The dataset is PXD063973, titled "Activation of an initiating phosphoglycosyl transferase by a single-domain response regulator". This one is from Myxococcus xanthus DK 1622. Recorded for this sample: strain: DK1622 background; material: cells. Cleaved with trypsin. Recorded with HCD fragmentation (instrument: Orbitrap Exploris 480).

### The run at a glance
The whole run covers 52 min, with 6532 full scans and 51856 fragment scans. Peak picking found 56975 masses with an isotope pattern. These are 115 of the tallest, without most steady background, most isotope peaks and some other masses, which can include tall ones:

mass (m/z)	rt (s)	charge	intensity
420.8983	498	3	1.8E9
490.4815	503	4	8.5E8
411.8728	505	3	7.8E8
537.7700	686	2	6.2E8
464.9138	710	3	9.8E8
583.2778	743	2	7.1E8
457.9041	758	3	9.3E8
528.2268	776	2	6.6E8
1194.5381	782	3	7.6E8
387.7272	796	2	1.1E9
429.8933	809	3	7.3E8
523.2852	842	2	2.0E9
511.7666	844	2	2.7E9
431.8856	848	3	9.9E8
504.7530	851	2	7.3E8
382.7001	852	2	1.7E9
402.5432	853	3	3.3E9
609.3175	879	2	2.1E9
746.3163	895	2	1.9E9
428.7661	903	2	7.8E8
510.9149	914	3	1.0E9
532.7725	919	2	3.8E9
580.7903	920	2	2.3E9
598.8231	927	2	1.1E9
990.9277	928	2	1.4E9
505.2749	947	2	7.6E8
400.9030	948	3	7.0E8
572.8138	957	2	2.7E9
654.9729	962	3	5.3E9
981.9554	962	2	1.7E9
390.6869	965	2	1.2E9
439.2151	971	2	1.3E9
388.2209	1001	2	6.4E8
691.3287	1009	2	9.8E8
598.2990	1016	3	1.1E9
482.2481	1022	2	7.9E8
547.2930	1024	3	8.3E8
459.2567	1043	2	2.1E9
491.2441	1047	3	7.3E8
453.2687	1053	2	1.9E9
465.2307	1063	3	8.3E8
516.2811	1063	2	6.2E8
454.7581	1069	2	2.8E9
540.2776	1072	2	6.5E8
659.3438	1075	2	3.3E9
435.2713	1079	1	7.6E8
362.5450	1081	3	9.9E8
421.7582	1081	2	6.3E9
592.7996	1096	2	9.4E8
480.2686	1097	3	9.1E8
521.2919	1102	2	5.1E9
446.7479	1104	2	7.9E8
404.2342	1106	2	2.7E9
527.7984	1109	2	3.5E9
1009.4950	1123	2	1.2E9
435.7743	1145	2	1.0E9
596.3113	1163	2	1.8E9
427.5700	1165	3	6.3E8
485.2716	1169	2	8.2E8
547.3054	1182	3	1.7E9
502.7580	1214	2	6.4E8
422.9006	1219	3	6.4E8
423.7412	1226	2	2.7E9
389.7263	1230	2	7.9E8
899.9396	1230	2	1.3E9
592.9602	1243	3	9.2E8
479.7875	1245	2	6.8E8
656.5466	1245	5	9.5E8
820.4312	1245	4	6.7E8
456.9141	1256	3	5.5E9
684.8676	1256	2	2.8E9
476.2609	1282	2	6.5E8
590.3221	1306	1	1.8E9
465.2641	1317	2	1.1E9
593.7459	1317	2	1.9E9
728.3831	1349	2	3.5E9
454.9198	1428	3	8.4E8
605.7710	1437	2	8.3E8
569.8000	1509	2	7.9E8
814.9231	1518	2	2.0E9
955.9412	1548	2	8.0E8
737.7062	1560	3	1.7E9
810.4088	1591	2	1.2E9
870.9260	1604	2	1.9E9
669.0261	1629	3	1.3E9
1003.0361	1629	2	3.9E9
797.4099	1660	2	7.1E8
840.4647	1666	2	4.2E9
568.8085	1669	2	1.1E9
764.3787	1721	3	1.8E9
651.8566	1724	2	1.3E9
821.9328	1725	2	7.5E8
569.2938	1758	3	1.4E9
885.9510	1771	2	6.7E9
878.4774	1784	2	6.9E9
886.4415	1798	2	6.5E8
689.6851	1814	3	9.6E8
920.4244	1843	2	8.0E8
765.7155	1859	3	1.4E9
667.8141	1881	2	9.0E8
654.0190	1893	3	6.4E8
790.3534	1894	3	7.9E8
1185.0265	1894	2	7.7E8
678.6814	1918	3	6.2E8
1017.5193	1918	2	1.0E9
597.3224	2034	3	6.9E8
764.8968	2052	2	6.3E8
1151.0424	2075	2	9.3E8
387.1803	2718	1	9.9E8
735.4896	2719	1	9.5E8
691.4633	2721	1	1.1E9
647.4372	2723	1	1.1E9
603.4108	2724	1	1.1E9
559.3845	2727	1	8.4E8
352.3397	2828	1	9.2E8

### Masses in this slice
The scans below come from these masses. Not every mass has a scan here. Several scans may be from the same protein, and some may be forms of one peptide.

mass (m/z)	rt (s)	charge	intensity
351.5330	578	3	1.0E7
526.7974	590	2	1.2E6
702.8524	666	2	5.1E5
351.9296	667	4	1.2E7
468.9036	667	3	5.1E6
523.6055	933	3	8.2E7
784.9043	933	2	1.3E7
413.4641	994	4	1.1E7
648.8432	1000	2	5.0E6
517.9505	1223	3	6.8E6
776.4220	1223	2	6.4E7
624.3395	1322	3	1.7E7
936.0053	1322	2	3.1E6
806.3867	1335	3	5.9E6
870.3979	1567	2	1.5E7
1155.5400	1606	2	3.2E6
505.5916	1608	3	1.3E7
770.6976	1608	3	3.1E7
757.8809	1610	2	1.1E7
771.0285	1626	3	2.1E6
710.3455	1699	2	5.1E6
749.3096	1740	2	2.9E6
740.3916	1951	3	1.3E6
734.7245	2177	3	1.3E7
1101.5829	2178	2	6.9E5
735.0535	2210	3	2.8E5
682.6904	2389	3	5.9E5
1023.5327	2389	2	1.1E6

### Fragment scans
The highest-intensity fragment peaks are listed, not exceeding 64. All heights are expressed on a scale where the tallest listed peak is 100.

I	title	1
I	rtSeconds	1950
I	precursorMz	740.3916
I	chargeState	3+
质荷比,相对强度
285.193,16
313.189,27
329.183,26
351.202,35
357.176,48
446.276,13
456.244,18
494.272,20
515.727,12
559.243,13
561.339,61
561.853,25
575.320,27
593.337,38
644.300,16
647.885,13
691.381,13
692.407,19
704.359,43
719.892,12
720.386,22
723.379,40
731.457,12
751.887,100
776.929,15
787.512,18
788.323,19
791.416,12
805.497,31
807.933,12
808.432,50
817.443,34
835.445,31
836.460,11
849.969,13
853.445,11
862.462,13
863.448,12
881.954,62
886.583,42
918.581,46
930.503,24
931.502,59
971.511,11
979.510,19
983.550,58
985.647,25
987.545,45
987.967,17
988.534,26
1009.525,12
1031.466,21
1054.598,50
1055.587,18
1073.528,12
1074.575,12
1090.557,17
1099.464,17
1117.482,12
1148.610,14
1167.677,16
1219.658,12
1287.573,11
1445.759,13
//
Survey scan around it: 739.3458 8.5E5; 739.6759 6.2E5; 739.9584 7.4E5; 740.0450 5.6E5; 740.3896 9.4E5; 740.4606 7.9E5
ID: DAGLVFIGPEAEAITLM(ox)GNKR picked at isotope +1
Posterior probability: 90%
Not ruled out: -
Marked peaks:
- 751.887: y14^2+
- 881.954: y16^2+
- 931.502: y17^2+
- 808.432: y15^2+
- 357.176: b4
- 723.379: y13^2+
- 817.443: y7-H2O
- 835.445: y7
- 329.183: a4
- 930.503: y8-H2O
- 979.510: y18-NH3^2+
- 456.244: b5
- 1148.610: y10
- 849.969: y16-CH4SO^2+
- 1445.759: y13
- 691.381: y13-CH4SO^2+
- 719.892: y14-CH4SO^2+
- 1219.658: y11

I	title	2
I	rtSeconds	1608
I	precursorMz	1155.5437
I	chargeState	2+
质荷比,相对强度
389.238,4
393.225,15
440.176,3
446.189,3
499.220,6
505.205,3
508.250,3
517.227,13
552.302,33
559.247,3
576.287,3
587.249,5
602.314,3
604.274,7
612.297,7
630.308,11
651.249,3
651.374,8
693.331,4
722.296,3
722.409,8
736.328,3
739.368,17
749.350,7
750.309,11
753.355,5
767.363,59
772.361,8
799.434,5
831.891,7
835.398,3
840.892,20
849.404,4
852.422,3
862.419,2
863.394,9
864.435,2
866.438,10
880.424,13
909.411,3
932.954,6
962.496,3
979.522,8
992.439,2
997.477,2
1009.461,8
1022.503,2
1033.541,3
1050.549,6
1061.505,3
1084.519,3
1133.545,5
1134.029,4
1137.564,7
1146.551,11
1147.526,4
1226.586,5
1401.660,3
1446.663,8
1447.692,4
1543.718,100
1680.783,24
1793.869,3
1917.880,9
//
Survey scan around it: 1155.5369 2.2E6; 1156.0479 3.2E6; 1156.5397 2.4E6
ID: TSGAEAIHPGYGFLSENADFAR
Posterior probability: 99%
Not ruled out: -
Marked peaks:
- 1543.718: y14
- 767.363: b8
- 1680.783: y15
- 840.892: y15^2+
- 393.225: y3
- 517.227: b6
- 630.308: b7
- 1146.551: p-H2O^2+
- 1917.880: b19
- 1446.663: y13
- 772.361: y14^2+
- 831.891: y15-H2O^2+
- 749.350: b8-H2O
- 612.297: b7-H2O
- 499.220: b6-H2O
- 932.954: y17^2+
- 1226.586: y11
- 693.331: y6
- 1061.505: y20^2+
- 909.411: y8
- 1084.519: b11
- 602.314: a7
- 446.189: b5
- 508.250: y4
- 1793.869: y16
- 1401.660: b14
- 1022.503: y9
- 864.435: b9
- 997.477: y18^2+

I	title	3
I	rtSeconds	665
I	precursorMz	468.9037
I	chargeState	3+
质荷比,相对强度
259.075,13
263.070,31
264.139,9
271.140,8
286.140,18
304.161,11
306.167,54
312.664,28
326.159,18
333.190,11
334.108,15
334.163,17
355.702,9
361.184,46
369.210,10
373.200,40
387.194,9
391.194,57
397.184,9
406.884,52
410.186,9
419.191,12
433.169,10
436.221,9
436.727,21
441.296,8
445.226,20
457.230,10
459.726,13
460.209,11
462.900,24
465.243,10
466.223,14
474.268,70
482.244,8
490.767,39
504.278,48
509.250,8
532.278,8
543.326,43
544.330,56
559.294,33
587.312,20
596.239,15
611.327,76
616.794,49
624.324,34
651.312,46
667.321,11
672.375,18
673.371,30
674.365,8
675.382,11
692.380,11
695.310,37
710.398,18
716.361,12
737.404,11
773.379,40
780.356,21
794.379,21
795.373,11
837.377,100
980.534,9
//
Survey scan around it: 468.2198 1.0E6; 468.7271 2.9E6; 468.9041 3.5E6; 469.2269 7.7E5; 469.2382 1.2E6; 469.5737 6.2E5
ID: ADTHGNVVHLGER
Posterior probability: 99%
Not ruled out: -
Marked peaks:
- 611.327: y5
- 474.268: y4
- 306.167: y5^2+
- 406.884: y11^3+
- 361.184: y3
- 373.200: y10^3+
- 490.767: y9^2+
- 695.310: b7
- 559.294: y10^2+
- 462.900: p-H2O^3+
- 794.379: b8
- 445.226: y12^3+
- 710.398: y6
- 596.239: b6
- 466.223: b9^2+
- 692.380: y6-H2O
- 667.321: a7
- 304.161: y2
- 980.534: y9
- 355.702: y6^2+
- 271.140: GNV internal

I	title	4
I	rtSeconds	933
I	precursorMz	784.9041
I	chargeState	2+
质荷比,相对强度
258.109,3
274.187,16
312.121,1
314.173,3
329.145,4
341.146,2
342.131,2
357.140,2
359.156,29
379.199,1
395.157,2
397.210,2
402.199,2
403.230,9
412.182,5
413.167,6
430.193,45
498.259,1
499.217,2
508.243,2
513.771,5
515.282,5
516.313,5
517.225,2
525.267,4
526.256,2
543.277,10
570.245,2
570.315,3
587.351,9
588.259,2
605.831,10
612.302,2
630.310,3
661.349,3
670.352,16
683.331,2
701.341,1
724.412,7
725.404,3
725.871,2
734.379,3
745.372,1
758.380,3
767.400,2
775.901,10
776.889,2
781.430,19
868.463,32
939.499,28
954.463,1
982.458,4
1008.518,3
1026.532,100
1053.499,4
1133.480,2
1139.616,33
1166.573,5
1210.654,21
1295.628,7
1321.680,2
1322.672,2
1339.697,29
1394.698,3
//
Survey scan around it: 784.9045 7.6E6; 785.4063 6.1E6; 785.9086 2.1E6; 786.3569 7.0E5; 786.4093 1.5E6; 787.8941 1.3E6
ID: TQEAISASGHAIEVR
Posterior probability: 99%
Not ruled out: -
Marked peaks:
- 1026.532: y10
- 430.193: b4
- 1139.616: y11
- 868.463: y8
- 1339.697: y13
- 359.156: b3
- 939.499: y9
- 1210.654: y12
- 781.430: y7
- 274.187: y2
- 670.352: y13^2+
- 605.831: y12^2+
- 775.901: p-H2O^2+
- 543.277: b5
- 403.230: y3
- 587.351: y5
- 724.412: y6
- 1295.628: b13
- 413.167: b4-NH3
- 513.771: y10^2+
- 516.313: y4
- 412.182: b4-H2O
- 515.282: a5
- 1166.573: b12
- 982.458: b10
- 329.145: QEA internal
- 1053.499: b11
- 525.267: b5-H2O
- 734.379: y14^2+
- 570.315: y11^2+
- 1008.518: y10-H2O
- 661.349: y13-H2O^2+
- 314.173: EAI internal
- 258.109: QE internal
- 1394.698: b14
- 630.310: b6
- 725.871: y14-NH3^2+
- 526.256: b5-NH3
- 342.131: b3-NH3
- 402.199: a4
- 683.331: b7-H2O
- 341.146: b3-H2O
- 612.302: b6-H2O
- 1322.672: y13-NH3
- 1321.680: y13-H2O
- 954.463: a10
- 701.341: b7

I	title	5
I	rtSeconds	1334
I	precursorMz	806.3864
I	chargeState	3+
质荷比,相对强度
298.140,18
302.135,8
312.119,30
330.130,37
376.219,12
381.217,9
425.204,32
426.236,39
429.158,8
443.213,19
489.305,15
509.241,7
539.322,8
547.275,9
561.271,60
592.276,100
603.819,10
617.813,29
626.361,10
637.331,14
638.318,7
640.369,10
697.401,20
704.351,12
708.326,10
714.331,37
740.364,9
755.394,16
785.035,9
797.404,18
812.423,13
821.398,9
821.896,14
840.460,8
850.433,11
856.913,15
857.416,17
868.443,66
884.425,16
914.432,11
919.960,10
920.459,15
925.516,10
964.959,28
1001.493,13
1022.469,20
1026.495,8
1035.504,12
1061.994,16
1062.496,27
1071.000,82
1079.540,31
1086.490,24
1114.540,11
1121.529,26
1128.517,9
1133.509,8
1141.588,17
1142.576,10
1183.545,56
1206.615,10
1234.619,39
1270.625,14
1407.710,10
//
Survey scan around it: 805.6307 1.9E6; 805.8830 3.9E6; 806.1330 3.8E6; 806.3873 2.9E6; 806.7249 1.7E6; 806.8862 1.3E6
ID: IDHGVREGQEIPPFYDSMQAK
Posterior probability: 60%
Not ruled out: -
Marked peaks:
- 592.276: y10^2+
- 561.271: b10^2+
- 1183.545: y10
- 1234.619: b11
- 617.813: b11^2+
- 1121.529: b10
- 1086.490: y9
- 1206.615: a11
- 1026.495: y18^2+

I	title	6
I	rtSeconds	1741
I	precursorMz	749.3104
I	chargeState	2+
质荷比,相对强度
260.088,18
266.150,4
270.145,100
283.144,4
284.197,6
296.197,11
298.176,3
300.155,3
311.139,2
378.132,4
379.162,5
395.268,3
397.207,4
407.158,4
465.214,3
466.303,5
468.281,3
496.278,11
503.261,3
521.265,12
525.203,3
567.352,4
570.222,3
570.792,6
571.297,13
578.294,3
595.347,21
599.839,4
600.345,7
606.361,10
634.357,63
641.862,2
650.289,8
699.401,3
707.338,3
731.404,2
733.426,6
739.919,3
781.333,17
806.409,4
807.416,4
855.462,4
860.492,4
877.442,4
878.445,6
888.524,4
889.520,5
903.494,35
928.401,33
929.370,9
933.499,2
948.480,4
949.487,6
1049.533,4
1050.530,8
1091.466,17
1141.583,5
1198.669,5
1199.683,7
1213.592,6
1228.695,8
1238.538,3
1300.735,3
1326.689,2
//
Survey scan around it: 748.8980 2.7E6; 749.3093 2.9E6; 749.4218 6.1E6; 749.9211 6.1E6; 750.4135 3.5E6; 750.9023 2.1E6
ID: SGDFYFMEMNTR
Posterior probability: 85%
Not ruled out: -
Marked peaks:
- 928.401: y7
- 260.088: b3
- 1091.466: y8
- 781.333: y6
- 650.289: y5
- 379.162: a4
- 407.158: b4
- 1238.538: y9
- 570.222: b5

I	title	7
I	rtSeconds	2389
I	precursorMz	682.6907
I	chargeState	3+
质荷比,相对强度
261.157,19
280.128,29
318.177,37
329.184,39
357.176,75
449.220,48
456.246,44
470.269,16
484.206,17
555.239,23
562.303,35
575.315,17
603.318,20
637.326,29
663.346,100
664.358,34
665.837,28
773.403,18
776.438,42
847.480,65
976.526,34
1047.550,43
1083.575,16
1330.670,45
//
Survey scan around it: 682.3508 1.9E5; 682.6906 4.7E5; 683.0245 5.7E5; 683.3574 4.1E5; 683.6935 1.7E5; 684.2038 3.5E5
ID: DAGLVFIGPEAEAITLMGNK
Posterior probability: 99%
Not ruled out: -
Marked peaks:
- 663.346: y6
- 357.176: b4
- 847.480: y8
- 449.220: y4
- 1330.670: y13
- 456.246: b5
- 1047.550: y10
- 776.438: y7
- 329.184: a4
- 318.177: y3
- 562.303: y5
- 976.526: y9
- 637.326: y12^2+
- 665.837: y13^2+
- 603.318: b6
- 261.157: y2

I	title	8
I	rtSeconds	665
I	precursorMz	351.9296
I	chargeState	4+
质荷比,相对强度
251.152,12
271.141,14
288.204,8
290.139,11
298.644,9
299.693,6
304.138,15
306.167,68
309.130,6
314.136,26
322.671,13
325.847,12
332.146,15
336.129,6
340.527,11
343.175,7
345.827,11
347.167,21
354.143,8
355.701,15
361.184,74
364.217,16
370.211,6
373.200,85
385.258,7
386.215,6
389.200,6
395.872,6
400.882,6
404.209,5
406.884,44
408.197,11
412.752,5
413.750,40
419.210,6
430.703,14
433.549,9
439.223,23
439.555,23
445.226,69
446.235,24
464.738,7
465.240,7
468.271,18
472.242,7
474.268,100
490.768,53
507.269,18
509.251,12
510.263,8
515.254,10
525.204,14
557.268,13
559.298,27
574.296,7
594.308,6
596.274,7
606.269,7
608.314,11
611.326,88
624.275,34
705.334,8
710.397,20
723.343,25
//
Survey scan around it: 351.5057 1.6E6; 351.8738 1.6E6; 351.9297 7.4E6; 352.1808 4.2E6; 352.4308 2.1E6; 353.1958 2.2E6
Same neutral mass as scan 3, in a different charge state and at about the same time. Recurring here: that scan's y5^2+, y6, y6^2+, y9^2+, y10^2+, y10^3+, y11^3+ and y12^3+.
ID: ADTHGNVVHLGER
Posterior probability: 99%
Not ruled out: -
Marked peaks:
- 474.268: y4
- 611.326: y5
- 373.200: y10^3+
- 361.184: y3
- 445.226: y12^3+
- 306.167: y5^2+
- 490.768: y9^2+
- 406.884: y11^3+
- 559.298: y10^2+
- 710.397: y6
- 355.701: y6^2+
- 271.141: GNV internal
- 251.152: HL internal
- 408.197: HGNV internal
- 354.143: DTH internal
- 343.175: y3-H2O
- 309.130: HGN internal
- 370.211: GNVV internal
- 336.129: DTH-H2O internal

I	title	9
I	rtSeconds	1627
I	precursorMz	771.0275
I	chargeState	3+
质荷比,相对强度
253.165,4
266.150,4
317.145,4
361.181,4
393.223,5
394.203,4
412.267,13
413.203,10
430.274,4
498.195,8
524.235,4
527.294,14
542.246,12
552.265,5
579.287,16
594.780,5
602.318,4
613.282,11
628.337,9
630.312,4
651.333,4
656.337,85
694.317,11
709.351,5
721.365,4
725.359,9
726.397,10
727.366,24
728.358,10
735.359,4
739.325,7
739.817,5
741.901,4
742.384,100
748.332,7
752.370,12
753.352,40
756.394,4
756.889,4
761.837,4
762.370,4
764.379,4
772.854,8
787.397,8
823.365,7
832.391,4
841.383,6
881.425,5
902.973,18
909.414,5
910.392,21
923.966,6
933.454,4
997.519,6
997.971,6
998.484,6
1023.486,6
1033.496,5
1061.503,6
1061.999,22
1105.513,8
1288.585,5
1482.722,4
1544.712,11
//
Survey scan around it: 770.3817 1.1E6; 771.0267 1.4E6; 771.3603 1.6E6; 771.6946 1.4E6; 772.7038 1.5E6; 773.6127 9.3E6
Compared with scan 2, the neutral mass is about 0.99 Da heavier. Recurring here: scan 2's b7 and y3. Moved by the same mass, divided by the ion's charge: scan 2's y6 to 694.317, y8 to 910.392, y9 to 1023.486, y14 to 1544.712, y14^2+ to 772.854.
ID: TSGAEAIHPGYGFLSEN(deam)ADFAR
Posterior probability: 99%
Not ruled out: -
Marked peaks:
- 1061.999: y20^2+
- 910.392: y8
- 579.287: y5
- 694.317: y6
- 1544.712: y14
- 1105.513: y21^2+
- 772.854: y14^2+
- 823.365: y7
- 997.971: y18^2+
- 841.383: y15^2+
- 1023.486: y9
- 393.223: y3
- 1033.496: y19^2+
- 1288.585: b13
- 832.391: y15-H2O^2+
- 933.454: y17^2+
- 602.318: a7
- 630.312: b7
- 317.145: b4

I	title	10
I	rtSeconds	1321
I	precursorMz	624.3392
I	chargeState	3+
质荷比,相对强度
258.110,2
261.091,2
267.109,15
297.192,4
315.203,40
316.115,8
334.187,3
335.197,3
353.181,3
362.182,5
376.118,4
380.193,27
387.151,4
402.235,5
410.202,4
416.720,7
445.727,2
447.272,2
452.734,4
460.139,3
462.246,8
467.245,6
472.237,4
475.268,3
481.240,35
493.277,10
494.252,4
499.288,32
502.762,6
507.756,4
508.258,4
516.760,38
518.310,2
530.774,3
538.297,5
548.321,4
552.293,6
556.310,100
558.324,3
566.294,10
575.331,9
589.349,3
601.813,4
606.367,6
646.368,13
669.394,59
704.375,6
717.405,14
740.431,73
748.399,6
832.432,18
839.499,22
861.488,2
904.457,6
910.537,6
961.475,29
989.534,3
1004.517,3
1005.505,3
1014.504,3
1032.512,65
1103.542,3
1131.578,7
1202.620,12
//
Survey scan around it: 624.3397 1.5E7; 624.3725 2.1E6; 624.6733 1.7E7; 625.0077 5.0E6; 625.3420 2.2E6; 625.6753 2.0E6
ID: GAPHVLAADEAVAIGPSPAK
Posterior probability: 99%
Not ruled out: -
Marked peaks:
- 556.310: y6
- 740.431: y8
- 1032.512: b11
- 669.394: y7
- 315.203: y3
- 516.760: b11^2+
- 481.240: b10^2+
- 499.288: y5
- 961.475: b10
- 839.499: y9
- 832.432: b9
- 717.405: b8
- 646.368: b7
- 1202.620: b13
- 566.294: b12^2+
- 575.331: b6
- 462.246: b5
- 316.115: ADE internal
- 1131.578: b12
- 416.720: b9^2+
- 910.537: y10
- 538.297: y6-H2O
- 402.235: y4
- 508.258: b11-H2O^2+ M+1
- 507.756: b11-H2O^2+
- 297.192: y3-H2O
- 472.237: b10-H2O^2+
- 387.151: AADE internal
- 601.813: b13^2+
- 1004.517: a11
- 1014.504: b11-H2O
- 334.187: PHV internal
- 353.181: PSPA internal
- 589.349: PHVLAA internal
- 335.197: y7^2+
- 447.272: PHVL internal
- 518.310: PHVLA internal
- 258.110: AAD internal

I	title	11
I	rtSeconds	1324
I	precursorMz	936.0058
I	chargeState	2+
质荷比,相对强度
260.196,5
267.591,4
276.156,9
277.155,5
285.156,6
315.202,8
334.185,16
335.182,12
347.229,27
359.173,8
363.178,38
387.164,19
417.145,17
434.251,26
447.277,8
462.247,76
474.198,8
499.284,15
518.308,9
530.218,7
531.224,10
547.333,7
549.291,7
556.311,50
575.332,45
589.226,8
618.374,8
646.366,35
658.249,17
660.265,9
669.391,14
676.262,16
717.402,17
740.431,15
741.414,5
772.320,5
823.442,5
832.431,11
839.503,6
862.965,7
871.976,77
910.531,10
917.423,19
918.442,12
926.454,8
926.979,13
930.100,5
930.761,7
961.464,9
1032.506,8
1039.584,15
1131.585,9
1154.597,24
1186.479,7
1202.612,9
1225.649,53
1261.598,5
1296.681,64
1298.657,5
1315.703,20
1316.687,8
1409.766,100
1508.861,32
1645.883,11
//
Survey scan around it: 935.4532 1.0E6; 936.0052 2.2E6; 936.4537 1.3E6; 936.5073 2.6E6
The same neutral mass as scan 10, in a different charge state and at about the same time. Recurring here: that scan's b13, y3, y5, y6, y7, y8, y9 and y10.
ID: GAPHVLAADEAVAIGPSPAK
Posterior probability: 99%
Not ruled out: -
Marked peaks:
- 1409.766: y15
- 871.976: y18^2+
- 462.247: b5
- 1296.681: y14
- 1225.649: y13
- 556.311: y6
- 575.332: b6
- 363.178: b4
- 646.366: b7
- 1508.861: y16
- 434.251: a5
- 1154.597: y12
- 1315.703: b14
- 717.402: b8
- 334.185: PHV internal
- 1039.584: y11
- 499.284: y5
- 740.431: y8
- 669.391: y7
- 335.182: a4
- 832.431: b9
- 1645.883: y17
- 910.531: y10
- 1202.612: b13
- 518.308: PHVLA internal
- 1131.585: b12
- 961.464: b10
- 618.374: a7
- 315.202: y3
- 1032.506: b11
- 547.333: a6
- 862.965: b19^2+
- 839.503: y9
- 823.442: y17^2+

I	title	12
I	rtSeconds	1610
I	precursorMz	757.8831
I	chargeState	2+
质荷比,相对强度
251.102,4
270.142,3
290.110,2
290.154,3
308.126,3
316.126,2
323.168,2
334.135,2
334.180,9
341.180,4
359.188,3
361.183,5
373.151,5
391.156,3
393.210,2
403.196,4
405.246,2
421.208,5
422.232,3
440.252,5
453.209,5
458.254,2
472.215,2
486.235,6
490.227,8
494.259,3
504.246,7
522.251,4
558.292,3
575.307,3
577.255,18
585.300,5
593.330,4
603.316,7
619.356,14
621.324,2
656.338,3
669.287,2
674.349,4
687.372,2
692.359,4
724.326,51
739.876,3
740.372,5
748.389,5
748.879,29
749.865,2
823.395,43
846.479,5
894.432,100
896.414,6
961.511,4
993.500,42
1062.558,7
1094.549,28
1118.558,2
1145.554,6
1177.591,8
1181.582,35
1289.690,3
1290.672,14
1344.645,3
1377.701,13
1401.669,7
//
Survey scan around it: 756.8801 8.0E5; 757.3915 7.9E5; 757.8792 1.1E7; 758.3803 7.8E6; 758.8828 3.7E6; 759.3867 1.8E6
ID: LGYSTVAVFSEADR
Posterior probability: 90%
Not ruled out: -
Marked peaks:
- 894.432: y8
- 724.326: y6
- 823.395: y7
- 993.500: y9
- 1181.582: y11
- 748.879: p-H2O^2+
- 1094.549: y10
- 577.255: y5
- 334.180: b3
- 490.227: y4
- 603.316: b6-H2O
- 1401.669: y13
- 504.246: b5-H2O
- 361.183: y3
- 421.208: b4
- 674.349: b7-H2O
- 403.196: b4-H2O
- 593.330: a6
- 251.102: YS internal
- 692.359: b7
- 522.251: b5
- 1344.645: y12
- 308.126: GYS internal
- 494.259: a5
- 621.324: b6
- 472.215: y4-H2O
Likely interfering peptide: HSLDTNNIPFLSR, 2+, precursor 757.39. Ions: b4 453.209, y5 619.356, y7 846.479, y11 1289.690

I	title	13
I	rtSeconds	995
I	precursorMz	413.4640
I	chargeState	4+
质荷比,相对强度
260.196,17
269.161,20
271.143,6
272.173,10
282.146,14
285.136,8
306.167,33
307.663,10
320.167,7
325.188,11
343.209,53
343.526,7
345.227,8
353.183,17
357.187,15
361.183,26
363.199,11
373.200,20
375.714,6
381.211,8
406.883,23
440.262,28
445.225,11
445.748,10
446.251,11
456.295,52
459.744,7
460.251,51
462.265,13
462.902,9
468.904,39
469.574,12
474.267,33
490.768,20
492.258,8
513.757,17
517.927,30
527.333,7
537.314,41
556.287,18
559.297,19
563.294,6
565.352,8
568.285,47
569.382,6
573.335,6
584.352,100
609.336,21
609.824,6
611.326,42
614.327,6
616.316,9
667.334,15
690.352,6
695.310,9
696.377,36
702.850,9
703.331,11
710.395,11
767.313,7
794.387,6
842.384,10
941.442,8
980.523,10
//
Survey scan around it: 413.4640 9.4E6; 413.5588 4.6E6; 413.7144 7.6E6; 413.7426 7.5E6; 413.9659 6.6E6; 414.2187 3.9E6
Against scan 8, the neutral mass is about 246.14 Da heavier. Recurring here: scan 8's y5, y5^2+, y6, y9^2+, y10^2+, y10^3+, y11^3+ and y12^3+.
ID: VFADTHGNVVHLGER
Posterior probability: 99%
Not ruled out: -
Marked peaks:
- 611.326: y5
- 468.904: y13^3+
- 306.167: y5^2+
- 474.267: y4
- 517.927: y14^3+
- 361.183: y3
- 406.883: y11^3+
- 490.768: y9^2+
- 373.200: y10^3+
- 559.297: y10^2+
- 667.334: y12^2+
- 445.225: y12^3+
- 710.395: y6
- 842.384: b8
- 980.523: y9
- 702.850: y13^2+
- 941.442: b9
- 609.824: y11^2+
- 271.143: GNV internal

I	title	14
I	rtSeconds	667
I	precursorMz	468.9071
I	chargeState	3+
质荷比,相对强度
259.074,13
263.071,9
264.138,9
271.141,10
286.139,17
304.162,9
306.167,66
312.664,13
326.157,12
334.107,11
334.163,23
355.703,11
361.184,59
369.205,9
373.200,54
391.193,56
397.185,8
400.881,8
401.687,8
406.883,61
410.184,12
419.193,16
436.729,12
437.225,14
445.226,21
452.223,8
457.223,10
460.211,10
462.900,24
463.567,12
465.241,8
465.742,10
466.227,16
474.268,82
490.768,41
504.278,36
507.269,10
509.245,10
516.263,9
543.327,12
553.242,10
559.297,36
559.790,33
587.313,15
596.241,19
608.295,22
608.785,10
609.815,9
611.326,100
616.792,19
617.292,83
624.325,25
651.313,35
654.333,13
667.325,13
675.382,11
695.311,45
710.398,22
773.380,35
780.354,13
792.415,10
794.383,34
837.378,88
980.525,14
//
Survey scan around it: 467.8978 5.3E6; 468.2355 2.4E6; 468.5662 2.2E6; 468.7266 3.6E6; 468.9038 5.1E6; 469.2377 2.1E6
Same neutral mass as scan 8, in a different charge state and at about the same time. Recurring here: scan 8's y5^2+, y6, y6^2+, y9^2+, y10^2+, y10^3+, y11^3+ and y12^3+.
ID: ADTHGNVVHLGER
Posterior probability: 90%
Not ruled out: -
Marked peaks:
- 611.326: y5
- 474.268: y4
- 306.167: y5^2+
- 406.883: y11^3+
- 361.184: y3
- 373.200: y10^3+
- 695.311: b7
- 490.768: y9^2+
- 559.297: y10^2+
- 794.383: b8
- 462.900: p-H2O^3+
- 710.398: y6
- 445.226: y12^3+
- 596.241: b6
- 466.227: b9^2+
- 980.525: y9
- 667.325: y12^2+
- 355.703: y6^2+
- 271.141: GNV internal
- 457.223: b9-H2O^2+
- 304.162: y2
- 609.815: y11^2+

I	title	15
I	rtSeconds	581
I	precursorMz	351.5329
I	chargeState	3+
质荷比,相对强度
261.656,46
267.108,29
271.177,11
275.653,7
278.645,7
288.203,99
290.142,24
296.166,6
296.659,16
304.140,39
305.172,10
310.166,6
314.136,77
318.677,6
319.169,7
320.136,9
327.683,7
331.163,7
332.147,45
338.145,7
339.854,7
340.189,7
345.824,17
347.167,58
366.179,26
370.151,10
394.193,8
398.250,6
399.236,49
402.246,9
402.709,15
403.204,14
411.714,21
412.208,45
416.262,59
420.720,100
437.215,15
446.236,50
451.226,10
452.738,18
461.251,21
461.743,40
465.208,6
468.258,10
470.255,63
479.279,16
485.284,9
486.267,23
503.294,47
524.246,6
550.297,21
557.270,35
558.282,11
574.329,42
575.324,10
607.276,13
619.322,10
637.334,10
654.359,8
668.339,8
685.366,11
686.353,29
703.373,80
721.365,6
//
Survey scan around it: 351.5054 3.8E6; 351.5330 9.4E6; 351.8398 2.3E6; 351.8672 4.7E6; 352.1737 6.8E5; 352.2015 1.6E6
ID: LVHEASQLR
Posterior probability: 99%
Not ruled out: -
Marked peaks:
- 420.720: y7^2+
- 288.203: y2
- 703.373: y6
- 470.255: y8^2+
- 416.262: y3
- 399.236: y3-NH3
- 503.294: y4
- 412.208: y7-NH3^2+
- 574.329: y5
- 461.743: y8-NH3^2+
- 686.353: y6-NH3
- 267.108: HE internal
- 366.179: VHE internal
- 486.267: y4-NH3
- 461.251: b4-H2O
- 411.714: y7-H2O^2+
- 550.297: b5
- 437.215: VHEA internal
- 685.366: y6-H2O
- 271.177: y2-NH3
- 619.322: b6-H2O
- 637.334: b6
- 485.284: y4-H2O
- 320.136: HEA-H2O internal
- 338.145: HEA internal
- 319.169: b6^2+
- 275.653: b5^2+
- 310.166: b6-H2O^2+
- 398.250: y3-H2O

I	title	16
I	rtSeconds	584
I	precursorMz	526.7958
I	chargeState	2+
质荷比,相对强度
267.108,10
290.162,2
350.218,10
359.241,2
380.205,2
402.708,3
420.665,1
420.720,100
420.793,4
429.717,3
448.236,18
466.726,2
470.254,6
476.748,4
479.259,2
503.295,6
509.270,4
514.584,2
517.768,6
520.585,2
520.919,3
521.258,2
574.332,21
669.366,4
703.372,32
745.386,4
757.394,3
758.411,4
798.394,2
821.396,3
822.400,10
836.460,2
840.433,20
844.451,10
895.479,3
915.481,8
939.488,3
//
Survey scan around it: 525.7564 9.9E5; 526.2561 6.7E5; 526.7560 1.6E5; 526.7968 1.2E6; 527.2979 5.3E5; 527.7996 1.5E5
Same neutral mass as scan 15, at another charge and at about the same time. Shared peaks include scan 15's y4, y5, y6, y7^2+ and y8^2+.
ID: LVHEASQLR
Posterior probability: 99%
Not ruled out: -
Marked peaks:
- 420.720: y7^2+
- 703.372: y6
- 574.332: y5
- 840.433: y7
- 350.218: b3
- 267.108: HE internal
- 503.295: y4
- 470.254: y8^2+
- 479.259: b4

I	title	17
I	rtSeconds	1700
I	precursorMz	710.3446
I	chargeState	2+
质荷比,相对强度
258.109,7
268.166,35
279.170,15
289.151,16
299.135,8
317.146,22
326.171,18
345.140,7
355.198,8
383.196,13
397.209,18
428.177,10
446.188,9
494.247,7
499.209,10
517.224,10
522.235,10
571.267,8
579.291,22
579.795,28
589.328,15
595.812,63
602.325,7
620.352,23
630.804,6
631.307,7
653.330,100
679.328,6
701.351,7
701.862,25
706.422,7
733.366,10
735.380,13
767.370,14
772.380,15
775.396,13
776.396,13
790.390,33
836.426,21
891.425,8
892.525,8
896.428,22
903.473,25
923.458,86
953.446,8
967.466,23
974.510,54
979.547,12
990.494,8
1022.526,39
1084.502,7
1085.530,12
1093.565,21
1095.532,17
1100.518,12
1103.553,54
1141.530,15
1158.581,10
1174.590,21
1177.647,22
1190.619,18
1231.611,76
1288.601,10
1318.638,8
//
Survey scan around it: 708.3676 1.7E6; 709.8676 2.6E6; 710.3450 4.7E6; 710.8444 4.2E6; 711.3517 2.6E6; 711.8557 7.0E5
Relative to scan 2, the neutral mass is about 890.40 Da lighter. Recurring here: that scan's b5, b6, b8 and b11. Moved by the same mass: that scan's y14 to 653.330 (y6 here), y15 to 790.390 (y7 here), y16 to 903.473 (y8 here).
ID: TSGAEAIHPGYGFL
Posterior probability: 90%
Not ruled out: -
Marked peaks:
- 653.330: y6
- 1231.611: y12
- 1103.553: y10
- 974.510: y9
- 790.390: y7
- 903.473: y8
- 317.146: b4
- 1174.590: y11
- 289.151: a4
- 279.170: y2
- 1141.530: b12
- 767.370: b8
- 428.177: b5-H2O
- 522.235: PGYGF internal
- 517.224: b6
- 1288.601: b13
- 446.188: b5
- 1318.638: y13
- 299.135: b4-H2O
- 571.267: b12^2+
- 1084.502: b11
- 345.140: SGAE internal
- 258.109: GAE internal

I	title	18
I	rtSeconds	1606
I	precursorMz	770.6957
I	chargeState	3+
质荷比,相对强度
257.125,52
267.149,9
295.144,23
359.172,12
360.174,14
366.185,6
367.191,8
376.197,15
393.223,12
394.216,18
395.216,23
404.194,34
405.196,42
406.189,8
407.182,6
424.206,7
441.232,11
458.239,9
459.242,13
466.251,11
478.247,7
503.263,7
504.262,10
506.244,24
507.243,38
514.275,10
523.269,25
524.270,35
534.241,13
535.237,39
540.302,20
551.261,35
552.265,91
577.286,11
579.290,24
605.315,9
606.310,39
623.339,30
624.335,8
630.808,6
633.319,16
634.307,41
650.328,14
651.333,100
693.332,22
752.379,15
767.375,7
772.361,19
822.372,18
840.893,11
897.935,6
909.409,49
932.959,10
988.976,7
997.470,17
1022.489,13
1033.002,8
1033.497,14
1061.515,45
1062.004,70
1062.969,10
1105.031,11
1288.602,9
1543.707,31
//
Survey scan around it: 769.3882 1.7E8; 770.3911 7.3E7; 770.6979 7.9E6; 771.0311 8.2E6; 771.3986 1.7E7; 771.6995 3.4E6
The same neutral mass as scan 2, at another charge and at about the same time. The peaks in common include scan 2's y8, y9, y14, y14^2+, y15^2+, y17^2+, y18^2+ and y20^2+.
ID: TSGAEAIHPGYGFLSENADFAR
Posterior probability: 99%
Not ruled out: -
Marked peaks:
- 909.409: y8
- 1061.515: y20^2+
- 1543.707: y14
- 579.290: y5
- 693.332: y6
- 772.361: y14^2+
- 822.372: y7
- 997.470: y18^2+
- 376.197: y3-NH3
- 1033.497: y19^2+ M+1
- 1022.489: y9
- 393.223: y3
- 1105.031: y21^2+
- 840.893: y15^2+
- 932.959: y17^2+
- 1288.602: b13
- 1033.002: y19^2+
- 988.976: y18-NH3^2+
- 767.375: b8

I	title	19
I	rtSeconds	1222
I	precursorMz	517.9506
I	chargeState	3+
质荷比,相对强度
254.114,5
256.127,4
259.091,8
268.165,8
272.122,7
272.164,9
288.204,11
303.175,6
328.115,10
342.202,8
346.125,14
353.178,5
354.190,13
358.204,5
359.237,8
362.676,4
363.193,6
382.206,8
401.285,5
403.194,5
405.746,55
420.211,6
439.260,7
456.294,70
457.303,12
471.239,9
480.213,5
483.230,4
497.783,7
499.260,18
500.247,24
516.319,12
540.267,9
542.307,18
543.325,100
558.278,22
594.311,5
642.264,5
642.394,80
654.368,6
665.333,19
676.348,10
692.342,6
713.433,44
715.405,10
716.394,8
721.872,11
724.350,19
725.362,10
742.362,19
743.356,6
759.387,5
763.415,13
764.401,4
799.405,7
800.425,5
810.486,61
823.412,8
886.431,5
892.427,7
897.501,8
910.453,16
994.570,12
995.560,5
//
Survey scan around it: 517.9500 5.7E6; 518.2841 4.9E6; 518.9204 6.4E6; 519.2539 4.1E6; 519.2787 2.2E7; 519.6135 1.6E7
ID: IVEESPSPAVSPALR
Posterior probability: 99%
Not ruled out: -
Marked peaks:
- 543.325: y5
- 642.394: y6
- 456.294: y4
- 810.486: y8
- 405.746: y8^2+
- 713.433: y7
- 558.278: b5
- 724.350: b7-H2O
- 742.362: b7
- 910.453: b9
- 346.125: EES internal
- 994.570: y10
- 288.204: y2
- 328.115: EES-H2O internal
- 540.267: b5-H2O
- 272.164: y5^2+
- 471.239: b4
- 359.237: y3
- 342.202: b3
- 259.091: EE internal
- 268.165: PAV internal
- 497.783: y10^2+
- 272.122: SPS internal
- 254.114: SPS-H2O internal
- 256.127: SPA internal

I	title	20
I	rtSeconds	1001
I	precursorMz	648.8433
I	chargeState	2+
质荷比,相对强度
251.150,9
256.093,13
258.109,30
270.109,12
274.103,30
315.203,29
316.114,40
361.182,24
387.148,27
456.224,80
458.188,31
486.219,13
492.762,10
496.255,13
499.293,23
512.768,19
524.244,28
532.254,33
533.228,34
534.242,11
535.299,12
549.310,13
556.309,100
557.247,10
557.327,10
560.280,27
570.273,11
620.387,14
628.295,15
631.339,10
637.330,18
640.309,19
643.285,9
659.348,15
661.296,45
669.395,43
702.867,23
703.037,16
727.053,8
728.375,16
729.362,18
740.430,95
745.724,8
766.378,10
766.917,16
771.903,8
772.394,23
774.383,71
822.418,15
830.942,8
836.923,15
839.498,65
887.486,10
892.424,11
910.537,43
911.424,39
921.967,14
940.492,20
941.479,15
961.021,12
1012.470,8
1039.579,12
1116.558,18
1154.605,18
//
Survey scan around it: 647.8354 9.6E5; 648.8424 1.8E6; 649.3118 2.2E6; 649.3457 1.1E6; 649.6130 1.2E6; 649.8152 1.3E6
Against scan 10, the neutral mass is about 574.32 Da lighter. The peaks in common include scan 10's y3, y5, y6, y7, y8, y9 and y10. Shifted by that mass: that scan's b9 to 258.109 (b3 here), b10 to 387.148 (b4 here), b11 to 458.188 (b5 here), b13 to 628.295 (b7 here).
ID: AADEAVAIGPSPAK
Posterior probability: 99%
Not ruled out: -
Marked peaks:
- 556.309: y6
- 740.430: y8
- 839.498: y9
- 669.395: y7
- 910.537: y10
- 316.114: ADE internal
- 458.188: b5
- 258.109: b3
- 315.203: y3
- 387.148: b4
- 499.293: y5
- 1154.605: y12
- 628.295: b7
- 1039.579: y11

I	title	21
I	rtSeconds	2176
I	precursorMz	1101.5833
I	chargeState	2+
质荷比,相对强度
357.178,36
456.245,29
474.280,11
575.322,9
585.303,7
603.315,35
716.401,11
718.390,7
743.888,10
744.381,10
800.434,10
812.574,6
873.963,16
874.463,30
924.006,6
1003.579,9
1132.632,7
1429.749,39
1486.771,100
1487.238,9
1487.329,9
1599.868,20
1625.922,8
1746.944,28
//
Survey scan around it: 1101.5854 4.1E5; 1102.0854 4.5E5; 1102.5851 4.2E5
Relative to scan 7, the neutral mass is about 156.10 Da heavier. Recurring here: that scan's b4, b5 and b6. Shifted by that mass, divided by the ion's charge: scan 7's y3 to 474.280 (y4 here), y8 to 1003.579 (y9 here), y9 to 1132.632 (y10 here), y13 to 1486.771 (y14 here), y13^2+ to 743.888 (y14^2+ here).
ID: DAGLVFIGPEAEAITLMGNKR
Posterior probability: 90%
Not ruled out: -
Marked peaks:
- 1486.771: y14
- 1429.749: y13
- 357.178: b4
- 603.315: b6
- 874.463: y16^2+ M+1
- 456.245: b5
- 1746.944: y16
- 1599.868: y15
- 873.963: y16^2+
- 474.280: y4
- 716.401: b7
- 743.888: y14^2+
- 800.434: y15^2+
- 1003.579: y9
- 575.322: a6
- 585.303: b6-H2O
- 1132.632: y10

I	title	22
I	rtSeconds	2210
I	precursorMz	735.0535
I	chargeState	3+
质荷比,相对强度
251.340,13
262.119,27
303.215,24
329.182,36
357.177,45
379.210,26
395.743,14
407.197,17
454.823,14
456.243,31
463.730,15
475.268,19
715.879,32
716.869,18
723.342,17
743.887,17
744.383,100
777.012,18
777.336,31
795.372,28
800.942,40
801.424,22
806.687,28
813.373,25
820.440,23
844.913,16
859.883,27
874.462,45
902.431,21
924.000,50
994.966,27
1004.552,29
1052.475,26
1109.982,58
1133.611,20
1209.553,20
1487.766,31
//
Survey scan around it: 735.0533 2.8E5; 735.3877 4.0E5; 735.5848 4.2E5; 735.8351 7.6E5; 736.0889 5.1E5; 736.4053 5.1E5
Compared with scan 21, the neutral mass is about 0.99 Da heavier. Shared peaks include scan 21's b4 and b5. Moved by the same mass, divided by the ion's charge: scan 21's y4 to 475.268, y9 to 1004.552, y10 to 1133.611, y14 to 1487.766, y14^2+ to 744.383.
ID: DAGLVFIGPEAEAITLMGN(deam)KR
Posterior probability: 90%
Not ruled out: -
Marked peaks:
- 744.383: y14^2+
- 924.000: y17^2+
- 357.177: b4
- 874.462: y16^2+
- 800.942: y15^2+
- 329.182: a4
- 715.879: y13^2+
- 456.243: b5
- 1487.766: y14
- 1004.552: y9
- 303.215: y2
- 820.440: y7
- 1133.611: y10
- 475.268: y4

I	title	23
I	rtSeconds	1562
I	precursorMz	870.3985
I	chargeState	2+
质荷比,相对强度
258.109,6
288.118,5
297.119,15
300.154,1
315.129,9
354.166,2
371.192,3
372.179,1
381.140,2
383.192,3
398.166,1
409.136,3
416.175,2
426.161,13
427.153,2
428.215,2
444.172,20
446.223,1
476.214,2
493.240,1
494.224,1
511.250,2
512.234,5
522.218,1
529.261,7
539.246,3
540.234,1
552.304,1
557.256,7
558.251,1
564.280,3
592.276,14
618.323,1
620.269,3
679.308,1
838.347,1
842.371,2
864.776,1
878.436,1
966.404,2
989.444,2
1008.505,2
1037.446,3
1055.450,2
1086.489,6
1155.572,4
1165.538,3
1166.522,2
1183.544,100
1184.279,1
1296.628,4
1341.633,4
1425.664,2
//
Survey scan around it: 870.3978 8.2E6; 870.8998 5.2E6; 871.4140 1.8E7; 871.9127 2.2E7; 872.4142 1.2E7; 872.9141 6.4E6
ID: EGQEIPPFYDSMQAK
Posterior probability: 99%
Not ruled out: -
Marked peaks:
- 1183.544: y10
- 444.172: b4
- 297.119: b3-H2O
- 592.276: y10^2+
- 426.161: b4-H2O
- 315.129: b3
- 557.256: b5
- 529.261: a5
- 258.109: QE internal
- 1086.489: y9
- 1296.628: y11
- 1165.538: y10-H2O
- 371.192: QEI internal
- 539.246: b5-H2O
- 620.269: PPFYD internal
- 564.280: y5
- 428.215: GQEI internal
- 416.175: a4
- 1166.522: y10-NH3
- 842.371: y7
- 989.444: y8
- 1425.664: y12
- 540.234: b5-NH3
- 679.308: y6
Likely interfering peptide: SEALNAFGNDAVYIEK, 2+, precursor 870.92. Ions: b3 288.118, y4 552.304, y9 1008.505, y10 1155.572

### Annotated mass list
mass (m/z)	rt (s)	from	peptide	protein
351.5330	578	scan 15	LVHEASQLR	accC
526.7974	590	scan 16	LVHEASQLR	accC
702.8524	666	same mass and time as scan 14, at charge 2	ADTHGNVVHLGER	accC
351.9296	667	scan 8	ADTHGNVVHLGER	accC
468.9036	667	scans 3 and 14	ADTHGNVVHLGER	accC
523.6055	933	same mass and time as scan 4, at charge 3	TQEAISASGHAIEVR	accC
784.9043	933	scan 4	TQEAISASGHAIEVR	accC
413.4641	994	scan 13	VFADTHGNVVHLGER	accC
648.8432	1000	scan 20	AADEAVAIGPSPAK	accC
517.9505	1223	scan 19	IVEESPSPAVSPALR	accC
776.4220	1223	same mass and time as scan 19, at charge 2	IVEESPSPAVSPALR	accC
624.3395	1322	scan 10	GAPHVLAADEAVAIGPSPAK	accC
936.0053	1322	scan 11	GAPHVLAADEAVAIGPSPAK	accC
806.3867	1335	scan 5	IDHGVREGQEIPPFYDSMQAK (uncertain)	accC, if the peptide is right
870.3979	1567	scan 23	EGQEIPPFYDSMQAK	accC
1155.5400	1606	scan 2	TSGAEAIHPGYGFLSENADFAR	accC
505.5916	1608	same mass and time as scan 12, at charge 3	LGYSTVAVFSEADR	accC
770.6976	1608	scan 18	TSGAEAIHPGYGFLSENADFAR	accC
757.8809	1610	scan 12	LGYSTVAVFSEADR	accC
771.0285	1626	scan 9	TSGAEAIHPGYGFLSEN(deam)ADFAR	accC
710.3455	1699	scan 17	TSGAEAIHPGYGFL	accC
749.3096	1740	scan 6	SGDFYFMEMNTR	accC
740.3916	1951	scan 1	DAGLVFIGPEAEAITLM(ox)GNKR picked at isotope +1	accC
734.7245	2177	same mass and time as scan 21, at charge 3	DAGLVFIGPEAEAITLMGNKR	accC
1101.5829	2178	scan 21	DAGLVFIGPEAEAITLMGNKR	accC
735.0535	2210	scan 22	DAGLVFIGPEAEAITLMGN(deam)KR	accC
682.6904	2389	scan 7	DAGLVFIGPEAEAITLMGNK	accC
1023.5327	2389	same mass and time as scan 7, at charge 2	DAGLVFIGPEAEAITLMGNK	accC

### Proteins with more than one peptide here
- Scans 1, 2, 3, 4, 6, 7, 8, 9, 10, 11, 12, 13, 14, 15, 16, 17, 18, 19, 20, 21, 22 and 23: 14 peptides of Acetyl-CoA carboxylase, biotin carboxylase (accC, Q1DG58). These scans cover residues 26-59, 74-95, 99-119, 172-180, 215-229, 240-254, 283-294, 326-340 and 376-390 of its 664 residues. Scan 5 may belong here too.